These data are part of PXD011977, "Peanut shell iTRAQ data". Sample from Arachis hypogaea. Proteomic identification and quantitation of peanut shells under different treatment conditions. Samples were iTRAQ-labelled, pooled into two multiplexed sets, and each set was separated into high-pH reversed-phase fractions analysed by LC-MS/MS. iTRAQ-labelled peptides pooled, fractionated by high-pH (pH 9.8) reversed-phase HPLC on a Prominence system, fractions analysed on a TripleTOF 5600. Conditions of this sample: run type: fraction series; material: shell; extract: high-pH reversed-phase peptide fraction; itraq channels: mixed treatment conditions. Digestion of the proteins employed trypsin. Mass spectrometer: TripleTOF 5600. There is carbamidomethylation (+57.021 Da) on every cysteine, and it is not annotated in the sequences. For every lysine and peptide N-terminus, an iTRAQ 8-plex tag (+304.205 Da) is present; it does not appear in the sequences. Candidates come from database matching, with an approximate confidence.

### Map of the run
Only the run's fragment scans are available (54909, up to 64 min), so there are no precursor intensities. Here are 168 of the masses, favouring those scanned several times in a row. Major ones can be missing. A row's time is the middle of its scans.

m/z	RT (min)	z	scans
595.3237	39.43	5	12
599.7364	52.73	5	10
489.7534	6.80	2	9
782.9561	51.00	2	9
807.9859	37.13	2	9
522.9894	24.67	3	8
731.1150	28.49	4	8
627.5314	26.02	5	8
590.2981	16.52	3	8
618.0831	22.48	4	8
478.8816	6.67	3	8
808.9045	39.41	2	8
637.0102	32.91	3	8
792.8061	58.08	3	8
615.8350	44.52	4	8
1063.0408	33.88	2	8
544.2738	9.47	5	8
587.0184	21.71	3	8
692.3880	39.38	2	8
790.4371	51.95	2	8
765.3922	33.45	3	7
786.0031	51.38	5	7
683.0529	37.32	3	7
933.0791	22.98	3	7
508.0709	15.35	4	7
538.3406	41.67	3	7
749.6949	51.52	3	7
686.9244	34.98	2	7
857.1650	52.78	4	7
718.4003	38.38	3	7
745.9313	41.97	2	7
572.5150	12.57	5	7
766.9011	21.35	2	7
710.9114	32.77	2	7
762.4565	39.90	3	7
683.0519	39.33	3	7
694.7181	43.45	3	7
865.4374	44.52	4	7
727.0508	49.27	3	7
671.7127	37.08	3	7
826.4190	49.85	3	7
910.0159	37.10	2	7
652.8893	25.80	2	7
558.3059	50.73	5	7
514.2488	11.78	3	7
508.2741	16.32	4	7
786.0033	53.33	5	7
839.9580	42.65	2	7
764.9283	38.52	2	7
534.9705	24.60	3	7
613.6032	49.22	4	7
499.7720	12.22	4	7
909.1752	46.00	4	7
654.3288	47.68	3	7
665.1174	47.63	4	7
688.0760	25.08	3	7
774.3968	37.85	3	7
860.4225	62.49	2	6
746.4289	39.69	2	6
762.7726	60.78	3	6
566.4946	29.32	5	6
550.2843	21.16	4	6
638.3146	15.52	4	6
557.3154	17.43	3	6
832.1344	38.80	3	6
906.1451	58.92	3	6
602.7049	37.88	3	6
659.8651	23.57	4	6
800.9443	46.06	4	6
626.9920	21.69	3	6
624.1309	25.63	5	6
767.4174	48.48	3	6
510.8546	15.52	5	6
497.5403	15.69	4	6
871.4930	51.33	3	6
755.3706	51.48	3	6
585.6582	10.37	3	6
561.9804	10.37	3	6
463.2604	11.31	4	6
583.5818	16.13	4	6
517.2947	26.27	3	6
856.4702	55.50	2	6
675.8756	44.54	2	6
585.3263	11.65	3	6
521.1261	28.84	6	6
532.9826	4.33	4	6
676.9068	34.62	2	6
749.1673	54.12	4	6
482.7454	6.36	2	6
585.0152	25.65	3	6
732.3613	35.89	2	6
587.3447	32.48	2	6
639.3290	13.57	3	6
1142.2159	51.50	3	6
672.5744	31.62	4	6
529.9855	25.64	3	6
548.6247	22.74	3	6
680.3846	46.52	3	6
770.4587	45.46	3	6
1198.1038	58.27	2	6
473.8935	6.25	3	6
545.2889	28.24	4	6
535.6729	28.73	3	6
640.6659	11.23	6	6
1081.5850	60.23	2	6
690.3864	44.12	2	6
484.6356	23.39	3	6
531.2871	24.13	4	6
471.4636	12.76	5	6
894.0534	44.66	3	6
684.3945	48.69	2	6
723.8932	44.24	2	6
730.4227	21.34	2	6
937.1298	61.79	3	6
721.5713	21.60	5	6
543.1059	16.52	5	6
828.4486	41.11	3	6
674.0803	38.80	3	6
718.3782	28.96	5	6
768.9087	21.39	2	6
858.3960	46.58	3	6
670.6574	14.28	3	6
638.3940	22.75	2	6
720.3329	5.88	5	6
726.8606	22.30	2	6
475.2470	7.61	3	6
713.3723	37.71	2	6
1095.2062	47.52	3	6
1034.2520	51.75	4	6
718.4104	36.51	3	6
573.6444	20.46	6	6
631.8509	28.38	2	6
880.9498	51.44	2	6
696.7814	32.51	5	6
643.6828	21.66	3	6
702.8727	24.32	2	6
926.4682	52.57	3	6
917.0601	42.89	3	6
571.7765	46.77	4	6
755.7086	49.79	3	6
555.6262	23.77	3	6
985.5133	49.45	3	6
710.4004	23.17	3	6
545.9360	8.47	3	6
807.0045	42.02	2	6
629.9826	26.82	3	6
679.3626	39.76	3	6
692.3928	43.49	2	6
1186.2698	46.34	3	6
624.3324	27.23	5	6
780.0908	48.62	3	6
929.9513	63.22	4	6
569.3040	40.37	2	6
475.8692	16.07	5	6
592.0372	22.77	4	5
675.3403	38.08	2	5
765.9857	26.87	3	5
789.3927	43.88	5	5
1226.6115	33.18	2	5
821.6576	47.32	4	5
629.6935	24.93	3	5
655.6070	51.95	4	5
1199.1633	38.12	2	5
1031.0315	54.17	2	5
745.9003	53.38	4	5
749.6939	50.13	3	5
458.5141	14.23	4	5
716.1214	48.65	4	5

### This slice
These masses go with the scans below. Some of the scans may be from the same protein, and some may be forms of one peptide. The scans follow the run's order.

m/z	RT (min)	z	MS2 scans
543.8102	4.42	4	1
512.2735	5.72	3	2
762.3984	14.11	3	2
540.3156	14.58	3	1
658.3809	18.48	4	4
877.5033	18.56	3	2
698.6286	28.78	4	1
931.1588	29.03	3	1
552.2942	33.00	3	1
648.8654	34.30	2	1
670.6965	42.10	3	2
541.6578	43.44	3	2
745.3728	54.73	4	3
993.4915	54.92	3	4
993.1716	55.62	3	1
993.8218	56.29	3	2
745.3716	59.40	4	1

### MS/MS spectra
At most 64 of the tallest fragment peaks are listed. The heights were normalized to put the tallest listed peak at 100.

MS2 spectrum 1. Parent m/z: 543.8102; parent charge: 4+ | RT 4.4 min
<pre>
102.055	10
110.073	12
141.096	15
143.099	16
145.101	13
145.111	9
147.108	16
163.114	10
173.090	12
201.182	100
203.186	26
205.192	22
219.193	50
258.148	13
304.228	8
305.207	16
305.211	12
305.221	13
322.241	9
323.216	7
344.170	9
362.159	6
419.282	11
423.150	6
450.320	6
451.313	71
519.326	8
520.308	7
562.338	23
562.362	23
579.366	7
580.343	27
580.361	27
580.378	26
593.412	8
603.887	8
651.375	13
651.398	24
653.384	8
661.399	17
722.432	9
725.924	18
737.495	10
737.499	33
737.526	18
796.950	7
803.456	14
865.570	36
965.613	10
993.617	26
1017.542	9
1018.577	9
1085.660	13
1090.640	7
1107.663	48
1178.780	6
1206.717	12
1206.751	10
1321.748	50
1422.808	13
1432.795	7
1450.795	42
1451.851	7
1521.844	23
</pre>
Candidate peptides:
* KQQNVDEAAEK 0.99
From: Tropinone reductase-like 3 (Ahy_B01g056088, A0A445AY07)
Explained peaks:
- y1, 451.313
- y2, 580.361
- y3, 651.398
- y4, 722.432
- b1, 737.526
- b2, 865.570
- b3, 993.617
- b4, 1107.663
- b5, 1206.751
- b6, 1321.748
- b6++, 661.399
- b7, 1450.795
- b8, 1521.844
- b9++, 796.950
- b4-NH3, 1090.640
- b7-H2O, 1432.795
- a7, 1422.808
- imm E, 102.055
- tag ion, 305.211

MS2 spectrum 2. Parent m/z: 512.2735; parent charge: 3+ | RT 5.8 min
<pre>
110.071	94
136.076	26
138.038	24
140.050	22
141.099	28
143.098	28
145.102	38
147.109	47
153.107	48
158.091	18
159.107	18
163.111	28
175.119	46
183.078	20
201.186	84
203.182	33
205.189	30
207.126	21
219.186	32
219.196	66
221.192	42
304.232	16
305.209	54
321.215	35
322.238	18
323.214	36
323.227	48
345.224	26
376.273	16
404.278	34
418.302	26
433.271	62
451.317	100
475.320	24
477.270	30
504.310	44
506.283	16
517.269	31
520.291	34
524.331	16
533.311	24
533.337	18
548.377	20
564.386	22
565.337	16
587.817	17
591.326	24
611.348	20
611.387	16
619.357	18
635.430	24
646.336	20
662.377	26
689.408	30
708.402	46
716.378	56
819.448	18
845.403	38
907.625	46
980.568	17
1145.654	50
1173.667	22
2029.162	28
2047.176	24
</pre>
Candidate peptides:
* QSAVEAQGN[Deamidated]AVR 0.60
* another sequence or form 0.40
From: glycine--tRNA ligase (Ahy_A04g017085, A0A445D9W9), if the peptide is right
Explained peaks:
- y1, 175.119
- y3, 345.224
- y5, 517.269
- y7, 716.378
- y8, 845.403
- b1, 433.271
- b5, 819.448
- y1-NH3, 158.091

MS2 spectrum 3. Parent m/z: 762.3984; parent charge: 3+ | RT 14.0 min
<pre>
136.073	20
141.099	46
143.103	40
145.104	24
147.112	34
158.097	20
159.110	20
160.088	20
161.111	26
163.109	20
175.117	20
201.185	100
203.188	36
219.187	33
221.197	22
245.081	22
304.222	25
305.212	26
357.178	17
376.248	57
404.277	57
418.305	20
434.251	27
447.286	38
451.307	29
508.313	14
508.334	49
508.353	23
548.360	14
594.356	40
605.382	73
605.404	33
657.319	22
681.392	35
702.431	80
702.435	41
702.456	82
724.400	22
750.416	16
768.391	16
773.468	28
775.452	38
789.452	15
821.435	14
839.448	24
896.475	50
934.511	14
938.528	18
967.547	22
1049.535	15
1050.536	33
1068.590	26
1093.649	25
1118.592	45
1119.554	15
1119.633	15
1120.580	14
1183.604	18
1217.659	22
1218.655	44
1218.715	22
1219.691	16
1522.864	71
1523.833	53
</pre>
Candidate peptides:
* AAFSSAGATNMAQAPPGK 0.99
From: PB1 domain-containing protein (Ahy_A03g011791, A0A445DRR8)
Explained peaks:
- y2, 508.334
- y3, 605.382
- y4, 702.435
- y5, 773.468
- y9, 1217.659
- b1, 376.248
- b2, 447.286
- b3, 594.356
- b4, 681.392
- b6, 839.448
- b7, 896.475
- b5-H2O, 750.416
- b6-H2O, 821.435
- b9-H2O, 1050.536
- tag ion, 305.212

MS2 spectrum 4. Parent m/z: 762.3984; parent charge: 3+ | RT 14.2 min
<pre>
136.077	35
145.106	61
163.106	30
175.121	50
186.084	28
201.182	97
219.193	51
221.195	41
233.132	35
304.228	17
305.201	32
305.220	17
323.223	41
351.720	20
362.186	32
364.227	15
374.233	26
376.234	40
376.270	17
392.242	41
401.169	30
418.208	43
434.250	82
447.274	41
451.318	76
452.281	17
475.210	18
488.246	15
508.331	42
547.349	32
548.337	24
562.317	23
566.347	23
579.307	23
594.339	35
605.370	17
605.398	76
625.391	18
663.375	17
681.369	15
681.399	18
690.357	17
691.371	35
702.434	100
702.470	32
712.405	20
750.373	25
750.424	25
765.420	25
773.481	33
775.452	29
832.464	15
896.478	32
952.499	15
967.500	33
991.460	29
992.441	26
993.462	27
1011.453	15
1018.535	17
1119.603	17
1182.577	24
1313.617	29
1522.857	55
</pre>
The same precursor as scan 3 and at about the same time. Shared peaks include scan 3's b4, b7, y2, y4 and y5.
Candidate peptides:
* AAFSSAGATNMAQAPPGK 0.90
From: PB1 domain-containing protein (Ahy_A03g011791, A0A445DRR8)
Explained peaks:
- y1, 451.318
- y2, 508.331
- y3, 605.398
- y4, 702.434
- y4++, 351.720
- y5, 773.481
- b4, 681.399
- b7, 896.478
- b8, 967.500
- b4-H2O, 663.375
- b5-H2O, 750.424

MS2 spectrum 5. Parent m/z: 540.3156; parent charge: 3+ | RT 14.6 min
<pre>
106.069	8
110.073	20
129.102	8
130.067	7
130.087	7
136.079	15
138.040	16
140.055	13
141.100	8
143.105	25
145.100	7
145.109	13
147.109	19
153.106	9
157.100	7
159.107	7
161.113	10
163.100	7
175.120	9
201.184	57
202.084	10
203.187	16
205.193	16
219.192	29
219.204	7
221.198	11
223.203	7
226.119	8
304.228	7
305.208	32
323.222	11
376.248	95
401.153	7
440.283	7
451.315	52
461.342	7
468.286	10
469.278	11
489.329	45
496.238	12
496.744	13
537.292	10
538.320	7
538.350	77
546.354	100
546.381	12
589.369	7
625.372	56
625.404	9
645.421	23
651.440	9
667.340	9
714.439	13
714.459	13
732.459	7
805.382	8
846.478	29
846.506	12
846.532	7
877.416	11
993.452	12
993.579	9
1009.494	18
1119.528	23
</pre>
Candidate peptides:
* AIGVSNFSSK isolated at M+1 0.99
From: NADP-dependent oxidoreductase domain-containing protein (Ahy_A02g007102, A0A445EBL3)
Explained peaks:
- y1, 451.315
- y2, 538.350
- y3, 625.372
- b1, 376.248
- b2, 489.329
- b3, 546.354
- b4, 645.421
- b5, 732.459
- b6, 846.506
- b7, 993.579
- b5-H2O, 714.439
- a2, 461.342
- int SN, 202.084

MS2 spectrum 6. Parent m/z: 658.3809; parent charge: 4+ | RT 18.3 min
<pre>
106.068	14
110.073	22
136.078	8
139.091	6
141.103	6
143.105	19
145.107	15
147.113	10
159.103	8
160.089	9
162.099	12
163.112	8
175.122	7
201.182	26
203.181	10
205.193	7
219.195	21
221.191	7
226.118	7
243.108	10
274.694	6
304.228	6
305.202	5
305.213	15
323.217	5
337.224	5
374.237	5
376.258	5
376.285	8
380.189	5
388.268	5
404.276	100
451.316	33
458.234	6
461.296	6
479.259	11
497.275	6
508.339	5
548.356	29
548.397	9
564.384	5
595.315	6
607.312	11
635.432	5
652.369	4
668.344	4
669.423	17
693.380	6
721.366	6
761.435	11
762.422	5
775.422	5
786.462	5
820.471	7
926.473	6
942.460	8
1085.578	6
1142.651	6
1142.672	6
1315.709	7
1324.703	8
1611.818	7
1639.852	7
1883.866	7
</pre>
Candidate peptides:
* VPPAVNQVELHPQLQQPK 0.90
From: NADP-dependent oxidoreductase domain-containing protein (Ahy_A02g007102, A0A445EBL3)
Explained peaks:
- y1, 451.316
- y2++, 274.694
- y7, 1142.672
- y10++, 761.435
- b1, 404.276
- b4, 669.423
- a1, 376.285
- int ELH, 380.189
- int VELH, 479.259
- int PQLQQ, 595.315
- int PPAVNQ, 607.312
- imm H, 110.073
- tag ion, 305.213

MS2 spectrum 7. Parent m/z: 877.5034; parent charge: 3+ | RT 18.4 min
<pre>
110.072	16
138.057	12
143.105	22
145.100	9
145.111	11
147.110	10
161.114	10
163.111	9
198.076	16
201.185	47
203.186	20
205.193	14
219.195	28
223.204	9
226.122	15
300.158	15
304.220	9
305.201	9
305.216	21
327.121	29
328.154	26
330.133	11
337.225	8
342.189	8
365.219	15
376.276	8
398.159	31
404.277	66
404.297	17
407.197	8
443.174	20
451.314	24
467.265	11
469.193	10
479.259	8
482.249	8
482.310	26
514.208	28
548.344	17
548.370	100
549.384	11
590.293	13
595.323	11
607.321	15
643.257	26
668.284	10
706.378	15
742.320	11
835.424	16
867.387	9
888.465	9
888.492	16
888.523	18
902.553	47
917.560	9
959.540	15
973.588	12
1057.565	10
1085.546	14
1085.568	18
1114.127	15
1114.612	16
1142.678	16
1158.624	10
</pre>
The same neutral mass as scan 6, at another charge and at about the same time. Shared peaks include that scan's b1, y1 and y7.
Candidate peptides:
* VPPAVNQVELHPQLQQPK 0.90
From: NADP-dependent oxidoreductase domain-containing protein (Ahy_A02g007102, A0A445EBL3)
Explained peaks:
- y1, 451.314
- y2, 548.370
- y5, 917.560
- y7, 1142.678
- y17++, 1114.127
- b1, 404.277
- int PPAV, 365.219
- int VELH, 479.259
- imm H, 110.072

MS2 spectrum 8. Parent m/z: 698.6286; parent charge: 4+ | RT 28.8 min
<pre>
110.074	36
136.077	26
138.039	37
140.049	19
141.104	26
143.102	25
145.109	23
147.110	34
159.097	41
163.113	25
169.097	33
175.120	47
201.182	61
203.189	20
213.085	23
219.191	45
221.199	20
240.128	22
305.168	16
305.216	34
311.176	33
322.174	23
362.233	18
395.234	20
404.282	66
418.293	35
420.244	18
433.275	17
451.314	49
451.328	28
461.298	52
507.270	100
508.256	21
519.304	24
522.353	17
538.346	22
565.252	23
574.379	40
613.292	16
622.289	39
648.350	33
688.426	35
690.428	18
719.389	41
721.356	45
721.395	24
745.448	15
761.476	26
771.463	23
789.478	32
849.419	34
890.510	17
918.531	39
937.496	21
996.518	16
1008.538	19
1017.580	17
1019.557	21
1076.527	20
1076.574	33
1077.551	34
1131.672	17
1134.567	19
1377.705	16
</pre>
Candidate peptides:
* DVEAFAASGAAAAAAPAAAAAPAAAK 0.90
From: Dihydrolipoamide acetyltransferase component of pyruvate dehydrogenase complex (Ahy_A09g041529, A0A445BD08)
Explained peaks:
- y1, 451.314
- y2, 522.353
- y5, 761.476
- b1, 420.244
- b2, 519.304
- b3, 648.350
- b4, 719.389
- b6, 937.496
- b7, 1008.538
- b8-H2O, 1077.551
- b9-H2O, 1134.567

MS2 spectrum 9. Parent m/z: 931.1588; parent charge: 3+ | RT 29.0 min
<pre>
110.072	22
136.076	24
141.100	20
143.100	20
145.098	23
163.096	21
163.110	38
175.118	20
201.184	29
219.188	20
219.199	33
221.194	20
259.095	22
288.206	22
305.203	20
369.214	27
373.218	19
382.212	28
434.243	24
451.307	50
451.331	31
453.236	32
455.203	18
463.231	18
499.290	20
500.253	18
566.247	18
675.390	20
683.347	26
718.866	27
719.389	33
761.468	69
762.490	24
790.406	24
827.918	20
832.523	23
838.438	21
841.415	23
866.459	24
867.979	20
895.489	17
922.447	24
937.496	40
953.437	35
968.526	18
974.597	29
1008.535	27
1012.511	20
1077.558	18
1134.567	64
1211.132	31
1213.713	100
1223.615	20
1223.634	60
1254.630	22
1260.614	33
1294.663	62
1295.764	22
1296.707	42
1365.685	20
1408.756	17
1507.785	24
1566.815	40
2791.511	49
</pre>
The same neutral mass as scan 8, in a different charge state and at about the same time. Recurring here: that scan's b4, b6 and b7.
Candidate peptides:
* DVEAFAASGAAAAAAPAAAAAPAAAK 0.90
From: Dihydrolipoamide acetyltransferase component of pyruvate dehydrogenase complex (Ahy_A09g041529, A0A445BD08)
Explained peaks:
- y6, 832.523
- y8, 974.597
- y11, 1213.713
- b4, 719.389
- b5, 866.459
- b6, 937.496
- b7, 1008.535
- b10, 1223.615
- b11, 1294.663
- b12, 1365.685
- b14, 1507.785
- b8-H2O, 1077.558
- b9-H2O, 1134.567
- p, 2791.511
- int PAAAA, 382.212

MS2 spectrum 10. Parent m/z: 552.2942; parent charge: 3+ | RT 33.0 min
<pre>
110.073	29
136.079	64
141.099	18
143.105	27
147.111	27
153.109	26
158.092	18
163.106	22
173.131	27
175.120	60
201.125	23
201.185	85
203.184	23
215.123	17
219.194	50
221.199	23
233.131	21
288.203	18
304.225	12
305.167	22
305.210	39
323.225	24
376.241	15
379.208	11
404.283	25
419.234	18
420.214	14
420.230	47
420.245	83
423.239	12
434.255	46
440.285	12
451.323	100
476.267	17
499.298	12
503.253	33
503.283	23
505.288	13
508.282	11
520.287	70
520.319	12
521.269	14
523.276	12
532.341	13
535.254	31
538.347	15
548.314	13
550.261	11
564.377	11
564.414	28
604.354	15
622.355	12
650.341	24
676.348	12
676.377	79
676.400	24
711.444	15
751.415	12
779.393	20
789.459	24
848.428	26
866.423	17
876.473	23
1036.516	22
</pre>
Candidate peptides:
* N[Deamidated]MVESLGVPTFR 0.99
From: Dihydrolipoamide acetyltransferase component of pyruvate dehydrogenase complex (Ahy_A09g041529, A0A445BD08)
Explained peaks:
- y1, 175.120
- y3, 423.239
- y4, 520.287
- y6, 676.377
- y7, 789.459
- b1, 420.245
- b3, 650.341
- b4, 779.393
- b5, 866.423
- b7, 1036.516
- y1-NH3, 158.092
- y4-NH3, 503.253
- b5-H2O, 848.428
- a2, 523.276
- a3, 622.355
- tag ion, 305.210

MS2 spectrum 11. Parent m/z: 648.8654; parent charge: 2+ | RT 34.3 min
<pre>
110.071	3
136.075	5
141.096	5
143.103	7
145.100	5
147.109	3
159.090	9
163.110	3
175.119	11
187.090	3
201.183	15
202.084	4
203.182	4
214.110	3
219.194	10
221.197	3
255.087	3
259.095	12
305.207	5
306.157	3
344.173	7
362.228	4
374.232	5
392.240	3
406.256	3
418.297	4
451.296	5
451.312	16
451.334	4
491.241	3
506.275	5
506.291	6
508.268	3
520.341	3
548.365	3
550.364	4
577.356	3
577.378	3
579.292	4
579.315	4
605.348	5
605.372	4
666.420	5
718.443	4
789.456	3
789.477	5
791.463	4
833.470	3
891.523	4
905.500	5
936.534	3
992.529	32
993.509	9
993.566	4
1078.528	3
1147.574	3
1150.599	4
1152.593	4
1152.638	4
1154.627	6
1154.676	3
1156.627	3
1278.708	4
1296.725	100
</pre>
Candidate peptides:
* SNVLAFWR 0.99
From: glycine--tRNA ligase (Ahy_A04g017085, A0A445D9W9)
Explained peaks:
- y1, 175.119
- y3, 508.268
- y4, 579.315
- y6, 791.463
- y7, 905.500
- b1, 392.240
- b2, 506.291
- b3, 605.348
- b4, 718.443
- b5, 789.477
- b6, 936.534
- y2-NH3, 344.173
- y3-NH3, 491.241
- a3, 577.356
- imm W, 159.090

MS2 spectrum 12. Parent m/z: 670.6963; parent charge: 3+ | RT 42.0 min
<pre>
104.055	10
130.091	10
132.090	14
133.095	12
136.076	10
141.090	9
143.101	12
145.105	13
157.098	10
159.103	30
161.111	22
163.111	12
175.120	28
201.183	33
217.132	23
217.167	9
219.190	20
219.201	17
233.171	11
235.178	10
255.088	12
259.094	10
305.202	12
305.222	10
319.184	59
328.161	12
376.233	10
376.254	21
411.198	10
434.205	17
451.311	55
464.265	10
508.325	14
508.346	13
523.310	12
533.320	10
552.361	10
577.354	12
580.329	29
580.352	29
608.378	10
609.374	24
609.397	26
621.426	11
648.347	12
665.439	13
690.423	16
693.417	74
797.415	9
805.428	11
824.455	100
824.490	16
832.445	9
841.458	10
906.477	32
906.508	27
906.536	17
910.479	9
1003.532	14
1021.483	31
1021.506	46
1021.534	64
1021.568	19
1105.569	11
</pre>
Candidate peptides:
* AFGLMPFTTMGTK 0.99
From: Small ribosomal subunit protein bS18c (Ahy_B04g069211, A0A444ZBZ3)
Explained peaks:
- y1, 451.311
- y2, 552.361
- y3, 609.397
- y3++, 305.202
- y5, 841.458
- b1, 376.254
- b2, 523.310
- b3, 580.329
- b4, 693.417
- b5, 824.455
- imm M, 104.055

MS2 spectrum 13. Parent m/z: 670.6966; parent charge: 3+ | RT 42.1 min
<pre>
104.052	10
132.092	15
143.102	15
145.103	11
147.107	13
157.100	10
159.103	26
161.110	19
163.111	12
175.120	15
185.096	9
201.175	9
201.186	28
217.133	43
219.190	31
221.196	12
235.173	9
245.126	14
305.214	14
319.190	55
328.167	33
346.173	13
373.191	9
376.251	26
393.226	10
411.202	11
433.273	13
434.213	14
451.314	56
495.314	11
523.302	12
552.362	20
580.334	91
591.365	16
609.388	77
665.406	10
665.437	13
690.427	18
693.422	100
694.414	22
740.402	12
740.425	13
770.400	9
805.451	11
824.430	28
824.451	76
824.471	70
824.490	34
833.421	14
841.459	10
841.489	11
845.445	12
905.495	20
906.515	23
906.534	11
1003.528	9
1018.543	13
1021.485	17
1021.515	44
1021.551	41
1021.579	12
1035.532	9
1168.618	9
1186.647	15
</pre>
Same precursor as scan 12 and at about the same time. Shared peaks include scan 12's b1, b3, b4, b5, y1, y2 and y3.
Candidate peptides:
* AFGLMPFTTMGTK 0.98
From: Small ribosomal subunit protein bS18c (Ahy_B04g069211, A0A444ZBZ3)
Explained peaks:
- y1, 451.314
- y2, 552.362
- y3, 609.388
- y4, 740.425
- y5, 841.489
- y8, 1186.647
- b1, 376.251
- b3, 580.334
- b4, 693.422
- b5, 824.471
- y3-H2O, 591.365
- y5-NH3, 824.451
- y8-H2O, 1168.618
- a2, 495.314
- int PF-CO, 217.133
- int PF, 245.126
- int PFT-H2O, 328.167
- int PFT, 346.173
- imm M, 104.052
- tag ion, 305.214

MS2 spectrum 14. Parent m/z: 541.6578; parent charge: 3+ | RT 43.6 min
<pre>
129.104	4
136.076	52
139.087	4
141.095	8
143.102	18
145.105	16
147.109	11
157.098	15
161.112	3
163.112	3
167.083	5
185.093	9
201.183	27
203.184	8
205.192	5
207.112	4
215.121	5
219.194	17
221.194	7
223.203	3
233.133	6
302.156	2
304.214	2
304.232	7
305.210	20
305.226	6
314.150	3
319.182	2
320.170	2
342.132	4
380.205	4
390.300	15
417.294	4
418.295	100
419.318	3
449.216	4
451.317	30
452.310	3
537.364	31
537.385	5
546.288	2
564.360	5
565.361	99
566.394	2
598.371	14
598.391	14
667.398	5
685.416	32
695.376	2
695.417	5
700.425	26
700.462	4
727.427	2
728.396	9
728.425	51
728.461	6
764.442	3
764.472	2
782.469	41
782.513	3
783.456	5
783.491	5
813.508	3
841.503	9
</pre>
Candidate peptides:
* LFYIPSFK 0.99
From: glycine--tRNA ligase (Ahy_A04g017085, A0A445D9W9)
Explained peaks:
- y1, 451.317
- y2, 598.391
- y3, 685.416
- y4, 782.469
- b1, 418.295
- b2, 565.361
- b3, 728.425
- b4, 841.503
- y3-H2O, 667.398
- a1, 390.300
- a2, 537.364
- a3, 700.425
- int PS-CO, 157.098
- int PS-H2O, 167.083
- int PS, 185.093
- imm Y, 136.076
- tag ion, 305.210

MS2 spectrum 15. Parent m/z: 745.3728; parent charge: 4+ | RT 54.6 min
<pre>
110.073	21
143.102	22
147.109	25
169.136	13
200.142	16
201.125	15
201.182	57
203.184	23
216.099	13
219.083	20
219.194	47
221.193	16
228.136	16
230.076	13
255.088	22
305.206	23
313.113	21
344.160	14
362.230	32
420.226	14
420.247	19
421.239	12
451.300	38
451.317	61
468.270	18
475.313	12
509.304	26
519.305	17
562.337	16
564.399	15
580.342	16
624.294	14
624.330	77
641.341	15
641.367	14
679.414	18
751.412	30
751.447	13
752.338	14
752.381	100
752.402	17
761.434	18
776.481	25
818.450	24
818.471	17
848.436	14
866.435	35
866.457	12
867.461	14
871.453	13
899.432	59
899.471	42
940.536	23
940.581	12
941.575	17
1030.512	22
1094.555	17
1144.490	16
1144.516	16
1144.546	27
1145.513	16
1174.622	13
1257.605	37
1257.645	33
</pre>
Candidate peptides:
* GFDQFMNLVVDNTVEVN[Deamidated]GNEK 0.80
* GFDQFMNLVVDNTVEVNGN[Deamidated]EK 0.10
Localization is not certain.
From: Small nuclear ribonucleoprotein G (Ahy_A10g047164, A0A445B1U5)
Explained peaks under the best match:
- y1, 451.317
- y4, 751.412
- y5, 866.457
- y7, 1094.555
- b1, 362.230
- b2, 509.304
- b3, 624.330
- b4, 752.381
- b5, 899.471
- b6, 1030.512
- b7, 1144.546
- b8, 1257.605
- y5-H2O, 848.436

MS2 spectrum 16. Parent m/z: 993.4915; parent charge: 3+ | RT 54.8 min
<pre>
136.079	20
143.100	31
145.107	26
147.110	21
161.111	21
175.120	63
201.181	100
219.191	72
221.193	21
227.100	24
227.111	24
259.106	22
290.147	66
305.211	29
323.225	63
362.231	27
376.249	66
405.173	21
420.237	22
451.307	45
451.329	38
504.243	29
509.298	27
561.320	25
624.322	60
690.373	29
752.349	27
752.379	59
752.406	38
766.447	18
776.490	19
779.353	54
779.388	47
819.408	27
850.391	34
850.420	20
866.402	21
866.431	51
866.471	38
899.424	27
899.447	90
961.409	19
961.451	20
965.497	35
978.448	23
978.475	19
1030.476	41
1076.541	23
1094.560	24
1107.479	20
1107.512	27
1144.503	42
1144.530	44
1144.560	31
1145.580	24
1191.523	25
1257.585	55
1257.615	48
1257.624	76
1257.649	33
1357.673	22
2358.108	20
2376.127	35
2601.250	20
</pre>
Candidate peptides:
* GFDQFMNLVVDNTVEVNGN[Deamidated]EK 0.70
* GFDQFMNLVVDNTVEVN[Deamidated]GNEK 0.10
* another sequence or form 0.20
Localization is not certain.
From: Small nuclear ribonucleoprotein G (Ahy_A10g047164, A0A445B1U5), if the peptide is right
Explained peaks under the best match:
- y1, 451.307
- y4, 752.406
- y5, 866.431
- y6, 965.497
- y7, 1094.560
- b1, 362.231
- b2, 509.298
- b3, 624.322
- b4, 752.379
- b5, 899.447
- b6, 1030.476
- b7, 1144.530
- b8, 1257.624
- y7-H2O, 1076.541
- tag ion, 305.211

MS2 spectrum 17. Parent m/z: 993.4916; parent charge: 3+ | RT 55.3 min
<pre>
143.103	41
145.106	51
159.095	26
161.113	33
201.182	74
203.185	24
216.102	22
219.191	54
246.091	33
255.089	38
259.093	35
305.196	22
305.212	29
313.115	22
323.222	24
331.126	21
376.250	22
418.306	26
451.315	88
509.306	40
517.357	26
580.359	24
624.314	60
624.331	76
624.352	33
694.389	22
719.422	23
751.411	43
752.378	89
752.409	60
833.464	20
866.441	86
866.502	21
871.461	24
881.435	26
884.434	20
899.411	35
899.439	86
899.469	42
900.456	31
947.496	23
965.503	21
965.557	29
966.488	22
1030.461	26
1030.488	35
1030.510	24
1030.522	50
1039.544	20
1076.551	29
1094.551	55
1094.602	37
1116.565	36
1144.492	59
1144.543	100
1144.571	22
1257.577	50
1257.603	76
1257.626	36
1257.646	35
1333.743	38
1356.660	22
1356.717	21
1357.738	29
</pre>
Candidate peptides:
* GFDQFMNLVVDNTVEVN[Deamidated]GNEK 0.75
* GFDQFMNLVVDNTVEVNGN[Deamidated]EK 0.25
Localization is not certain.
From: Small nuclear ribonucleoprotein G (Ahy_A10g047164, A0A445B1U5)
Explained peaks under the best match:
- y1, 451.315
- y2, 580.359
- y4, 751.411
- y5, 866.441
- y6, 965.503
- y7, 1094.551
- b2, 509.306
- b3, 624.331
- b4, 752.378
- b5, 899.469
- b6, 1030.488
- b7, 1144.543
- b8, 1257.626
- b9, 1356.717
- y6-H2O, 947.496
- y7-H2O, 1076.551
- y15-NH3++, 966.488
- b5-H2O, 881.435
- a5, 871.461
- int DNT-H2O, 313.115
- int DNT, 331.126
- tag ion, 305.212

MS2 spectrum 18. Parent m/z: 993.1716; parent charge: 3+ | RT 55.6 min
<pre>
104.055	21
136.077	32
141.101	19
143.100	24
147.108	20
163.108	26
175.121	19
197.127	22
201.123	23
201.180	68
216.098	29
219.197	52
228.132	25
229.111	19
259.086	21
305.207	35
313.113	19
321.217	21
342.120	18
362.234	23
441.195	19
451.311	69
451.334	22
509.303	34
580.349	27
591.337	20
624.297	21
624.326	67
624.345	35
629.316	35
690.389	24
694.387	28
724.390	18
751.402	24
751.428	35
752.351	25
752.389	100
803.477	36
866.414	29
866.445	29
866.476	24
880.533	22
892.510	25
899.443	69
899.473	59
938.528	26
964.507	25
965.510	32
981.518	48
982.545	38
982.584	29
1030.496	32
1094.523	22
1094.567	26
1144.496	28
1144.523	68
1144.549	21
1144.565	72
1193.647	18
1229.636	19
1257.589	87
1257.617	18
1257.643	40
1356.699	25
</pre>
Candidate peptides:
* GFDQFMNLVVDNTVEVNGNEK 0.99
From: Small nuclear ribonucleoprotein G (Ahy_A10g047164, A0A445B1U5)
Explained peaks:
- y1, 451.311
- y4, 751.428
- b1, 362.234
- b2, 509.303
- b3, 624.326
- b4, 752.389
- b5, 899.443
- b6, 1030.496
- b7, 1144.549
- b8, 1257.617
- b9, 1356.699
- y15-H2O++, 965.510
- a4, 724.390
- a8, 1229.636
- imm M, 104.055

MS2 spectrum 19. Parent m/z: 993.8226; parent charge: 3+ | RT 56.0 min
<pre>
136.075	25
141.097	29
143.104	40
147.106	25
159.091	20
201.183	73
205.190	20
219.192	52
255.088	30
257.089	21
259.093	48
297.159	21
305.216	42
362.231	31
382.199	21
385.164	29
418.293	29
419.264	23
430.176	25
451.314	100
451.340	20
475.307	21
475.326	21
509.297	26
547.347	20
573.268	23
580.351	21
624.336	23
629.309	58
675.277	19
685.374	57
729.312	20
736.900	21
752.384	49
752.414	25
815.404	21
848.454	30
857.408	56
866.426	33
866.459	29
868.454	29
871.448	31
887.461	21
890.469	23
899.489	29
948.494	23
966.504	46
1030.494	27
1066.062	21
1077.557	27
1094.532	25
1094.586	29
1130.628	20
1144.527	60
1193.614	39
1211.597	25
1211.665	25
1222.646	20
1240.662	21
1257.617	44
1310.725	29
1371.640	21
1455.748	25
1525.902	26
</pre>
Candidate peptides:
* GFDQFMNLVVDNTVEVN[Deamidated]GN[Deamidated]EK 0.45
* GFDQFMNLVVDNTVEVNGN[Deamidated]EK isolated at M+1 0.25
* GFDQFMNLVVDN[Deamidated]TVEVNGN[Deamidated]EK 0.20
* GFDQFMNLVVDN[Deamidated]TVEVN[Deamidated]GNEK 0.10
From: Small nuclear ribonucleoprotein G (Ahy_A10g047164, A0A445B1U5)
Explained peaks under the best match:
- y1, 451.314
- y2, 580.351
- y4, 752.414
- y6, 966.504
- b1, 362.231
- b2, 509.297
- b3, 624.336
- b4, 752.384
- b6, 1030.494
- b7, 1144.527
- b8, 1257.617
- b10, 1455.748
- y6-H2O, 948.494

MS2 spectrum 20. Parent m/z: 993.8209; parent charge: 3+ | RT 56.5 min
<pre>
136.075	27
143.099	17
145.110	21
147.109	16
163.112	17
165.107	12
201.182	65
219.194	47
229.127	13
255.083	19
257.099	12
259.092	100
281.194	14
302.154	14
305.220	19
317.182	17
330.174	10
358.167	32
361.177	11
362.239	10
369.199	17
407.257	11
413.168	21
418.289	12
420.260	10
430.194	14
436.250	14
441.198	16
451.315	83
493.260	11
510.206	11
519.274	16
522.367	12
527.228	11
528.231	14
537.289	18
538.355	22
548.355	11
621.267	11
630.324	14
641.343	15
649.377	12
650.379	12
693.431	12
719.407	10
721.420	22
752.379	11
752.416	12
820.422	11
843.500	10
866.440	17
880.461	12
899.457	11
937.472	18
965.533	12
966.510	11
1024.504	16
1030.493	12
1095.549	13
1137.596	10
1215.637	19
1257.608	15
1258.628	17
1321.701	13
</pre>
Compared with scan 18, the neutral mass is about 1.95 Da heavier. The peaks in common include that scan's b1, b4, b5, b6, b8 and y1.
Candidate peptides:
* GFDQFMNLVVDNTVEVN[Deamidated]GN[Deamidated]EK 0.60
* GFDQFMNLVVDN[Deamidated]TVEVNGN[Deamidated]EK 0.10
* GFDQFMNLVVDN[Deamidated]TVEVN[Deamidated]GNEK 0.05
* another sequence or form 0.25
Localization is not certain.
From: Small nuclear ribonucleoprotein G (Ahy_A10g047164, A0A445B1U5), if the peptide is right
Explained peaks under the best match:
- y1, 451.315
- y4, 752.416
- y6, 966.510
- y7, 1095.549
- b1, 362.239
- b4, 752.379
- b5, 899.457
- b6, 1030.493
- b8, 1257.608

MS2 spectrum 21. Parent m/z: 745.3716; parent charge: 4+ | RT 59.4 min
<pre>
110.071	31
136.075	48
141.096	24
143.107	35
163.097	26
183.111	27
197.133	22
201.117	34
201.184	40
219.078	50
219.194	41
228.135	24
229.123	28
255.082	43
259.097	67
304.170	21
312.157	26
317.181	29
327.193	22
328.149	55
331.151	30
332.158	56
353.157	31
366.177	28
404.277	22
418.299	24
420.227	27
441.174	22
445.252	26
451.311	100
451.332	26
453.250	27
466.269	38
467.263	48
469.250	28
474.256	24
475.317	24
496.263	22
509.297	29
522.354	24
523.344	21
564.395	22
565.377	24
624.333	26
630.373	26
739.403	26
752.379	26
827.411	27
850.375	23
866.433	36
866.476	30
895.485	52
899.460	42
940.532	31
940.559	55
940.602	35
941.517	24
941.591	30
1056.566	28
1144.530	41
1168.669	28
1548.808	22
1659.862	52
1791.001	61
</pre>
Against scan 18, the neutral mass is about 0.96 Da heavier. Recurring here: that scan's b2, b3, b4, b5, b7 and y1.
Candidate peptides:
* GFDQFMNLVVDNTVEVN[Deamidated]GNEK 0.65
* GFDQFMNLVVDNTVEVNGN[Deamidated]EK 0.10
* another sequence or form 0.25
From: Small nuclear ribonucleoprotein G (Ahy_A10g047164, A0A445B1U5), if the peptide is right
Explained peaks under the best match:
- y1, 451.311
- y5, 866.433
- b2, 509.297
- b3, 624.333
- b4, 752.379
- b5, 899.460
- b7, 1144.530
- y6-H2O++, 474.256

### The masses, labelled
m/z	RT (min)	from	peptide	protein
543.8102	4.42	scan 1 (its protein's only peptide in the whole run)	KQQNVDEAAEK	Tropinone reductase-like 3 (A0A445AY07) (rests on one peptide)
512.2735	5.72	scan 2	QSAVEAQGN[Deamidated]AVR (uncertain)	glycine--tRNA ligase (A0A445D9W9), if the peptide is right
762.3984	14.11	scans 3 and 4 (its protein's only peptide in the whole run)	AAFSSAGATNMAQAPPGK	PB1 domain-containing protein (A0A445DRR8) (rests on one peptide)
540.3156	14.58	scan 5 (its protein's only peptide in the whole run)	AIGVSNFSSK isolated at M+1	NADP-dependent oxidoreductase domain-containing protein (A0A445EBL3) (rests on one peptide)
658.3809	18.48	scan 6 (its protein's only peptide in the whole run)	VPPAVNQVELHPQLQQPK	NADP-dependent oxidoreductase domain-containing protein (A0A445EBL3) (rests on one peptide)
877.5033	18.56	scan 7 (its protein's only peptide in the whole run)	VPPAVNQVELHPQLQQPK	NADP-dependent oxidoreductase domain-containing protein (A0A445EBL3) (rests on one peptide)
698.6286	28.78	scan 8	DVEAFAASGAAAAAAPAAAAAPAAAK	Dihydrolipoamide acetyltransferase component of pyruvate dehydrogenase complex (A0A445BD08)
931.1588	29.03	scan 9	DVEAFAASGAAAAAAPAAAAAPAAAK	Dihydrolipoamide acetyltransferase component of pyruvate dehydrogenase complex (A0A445BD08)
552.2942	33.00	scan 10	N[Deamidated]MVESLGVPTFR	Dihydrolipoamide acetyltransferase component of pyruvate dehydrogenase complex (A0A445BD08)
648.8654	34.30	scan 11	SNVLAFWR	glycine--tRNA ligase (A0A445D9W9)
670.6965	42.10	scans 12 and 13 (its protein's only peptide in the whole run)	AFGLMPFTTMGTK	Small ribosomal subunit protein bS18c (A0A444ZBZ3) (rests on one peptide)
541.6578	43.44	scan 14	LFYIPSFK	glycine--tRNA ligase (A0A445D9W9)
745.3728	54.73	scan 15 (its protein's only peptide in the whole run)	GFDQFMNLVVDNTVEVN[Deamidated]GNEK (site uncertain)	Small nuclear ribonucleoprotein G (A0A445B1U5) (rests on one peptide)
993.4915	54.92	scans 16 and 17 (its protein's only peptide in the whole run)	GFDQFMNLVVDNTVEVN[Deamidated]GNEK (site uncertain)	Small nuclear ribonucleoprotein G (A0A445B1U5) (rests on one peptide)
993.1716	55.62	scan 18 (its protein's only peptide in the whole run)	GFDQFMNLVVDNTVEVNGNEK	Small nuclear ribonucleoprotein G (A0A445B1U5) (rests on one peptide)
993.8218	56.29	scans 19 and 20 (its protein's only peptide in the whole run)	GFDQFMNLVVDNTVEVN[Deamidated]GN[Deamidated]EK (uncertain)	Small nuclear ribonucleoprotein G (A0A445B1U5), if the peptide is right (rests on one peptide)
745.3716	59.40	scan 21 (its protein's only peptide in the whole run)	GFDQFMNLVVDNTVEVN[Deamidated]GNEK (uncertain)	Small nuclear ribonucleoprotein G (A0A445B1U5), if the peptide is right (rests on one peptide)

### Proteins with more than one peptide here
- Scans 5, 6 and 7: 2 peptides of NADP-dependent oxidoreductase domain-containing protein (Ahy_A02g007102, A0A445EBL3). These scans cover residues 155-164 and 175-192 of its 375 residues.
- Scans 8, 9 and 10: 2 peptides of Dihydrolipoamide acetyltransferase component of pyruvate dehydrogenase complex (Ahy_A09g041529, A0A445BD08). These scans cover residues 217-242 and 265-276 of its 471 residues.
- Scans 11 and 14: 2 peptides of glycine--tRNA ligase (Ahy_A04g017085, A0A445D9W9). These scans cover residues 122-129 and 149-156 of its 469 residues. Scan 2 may belong here too.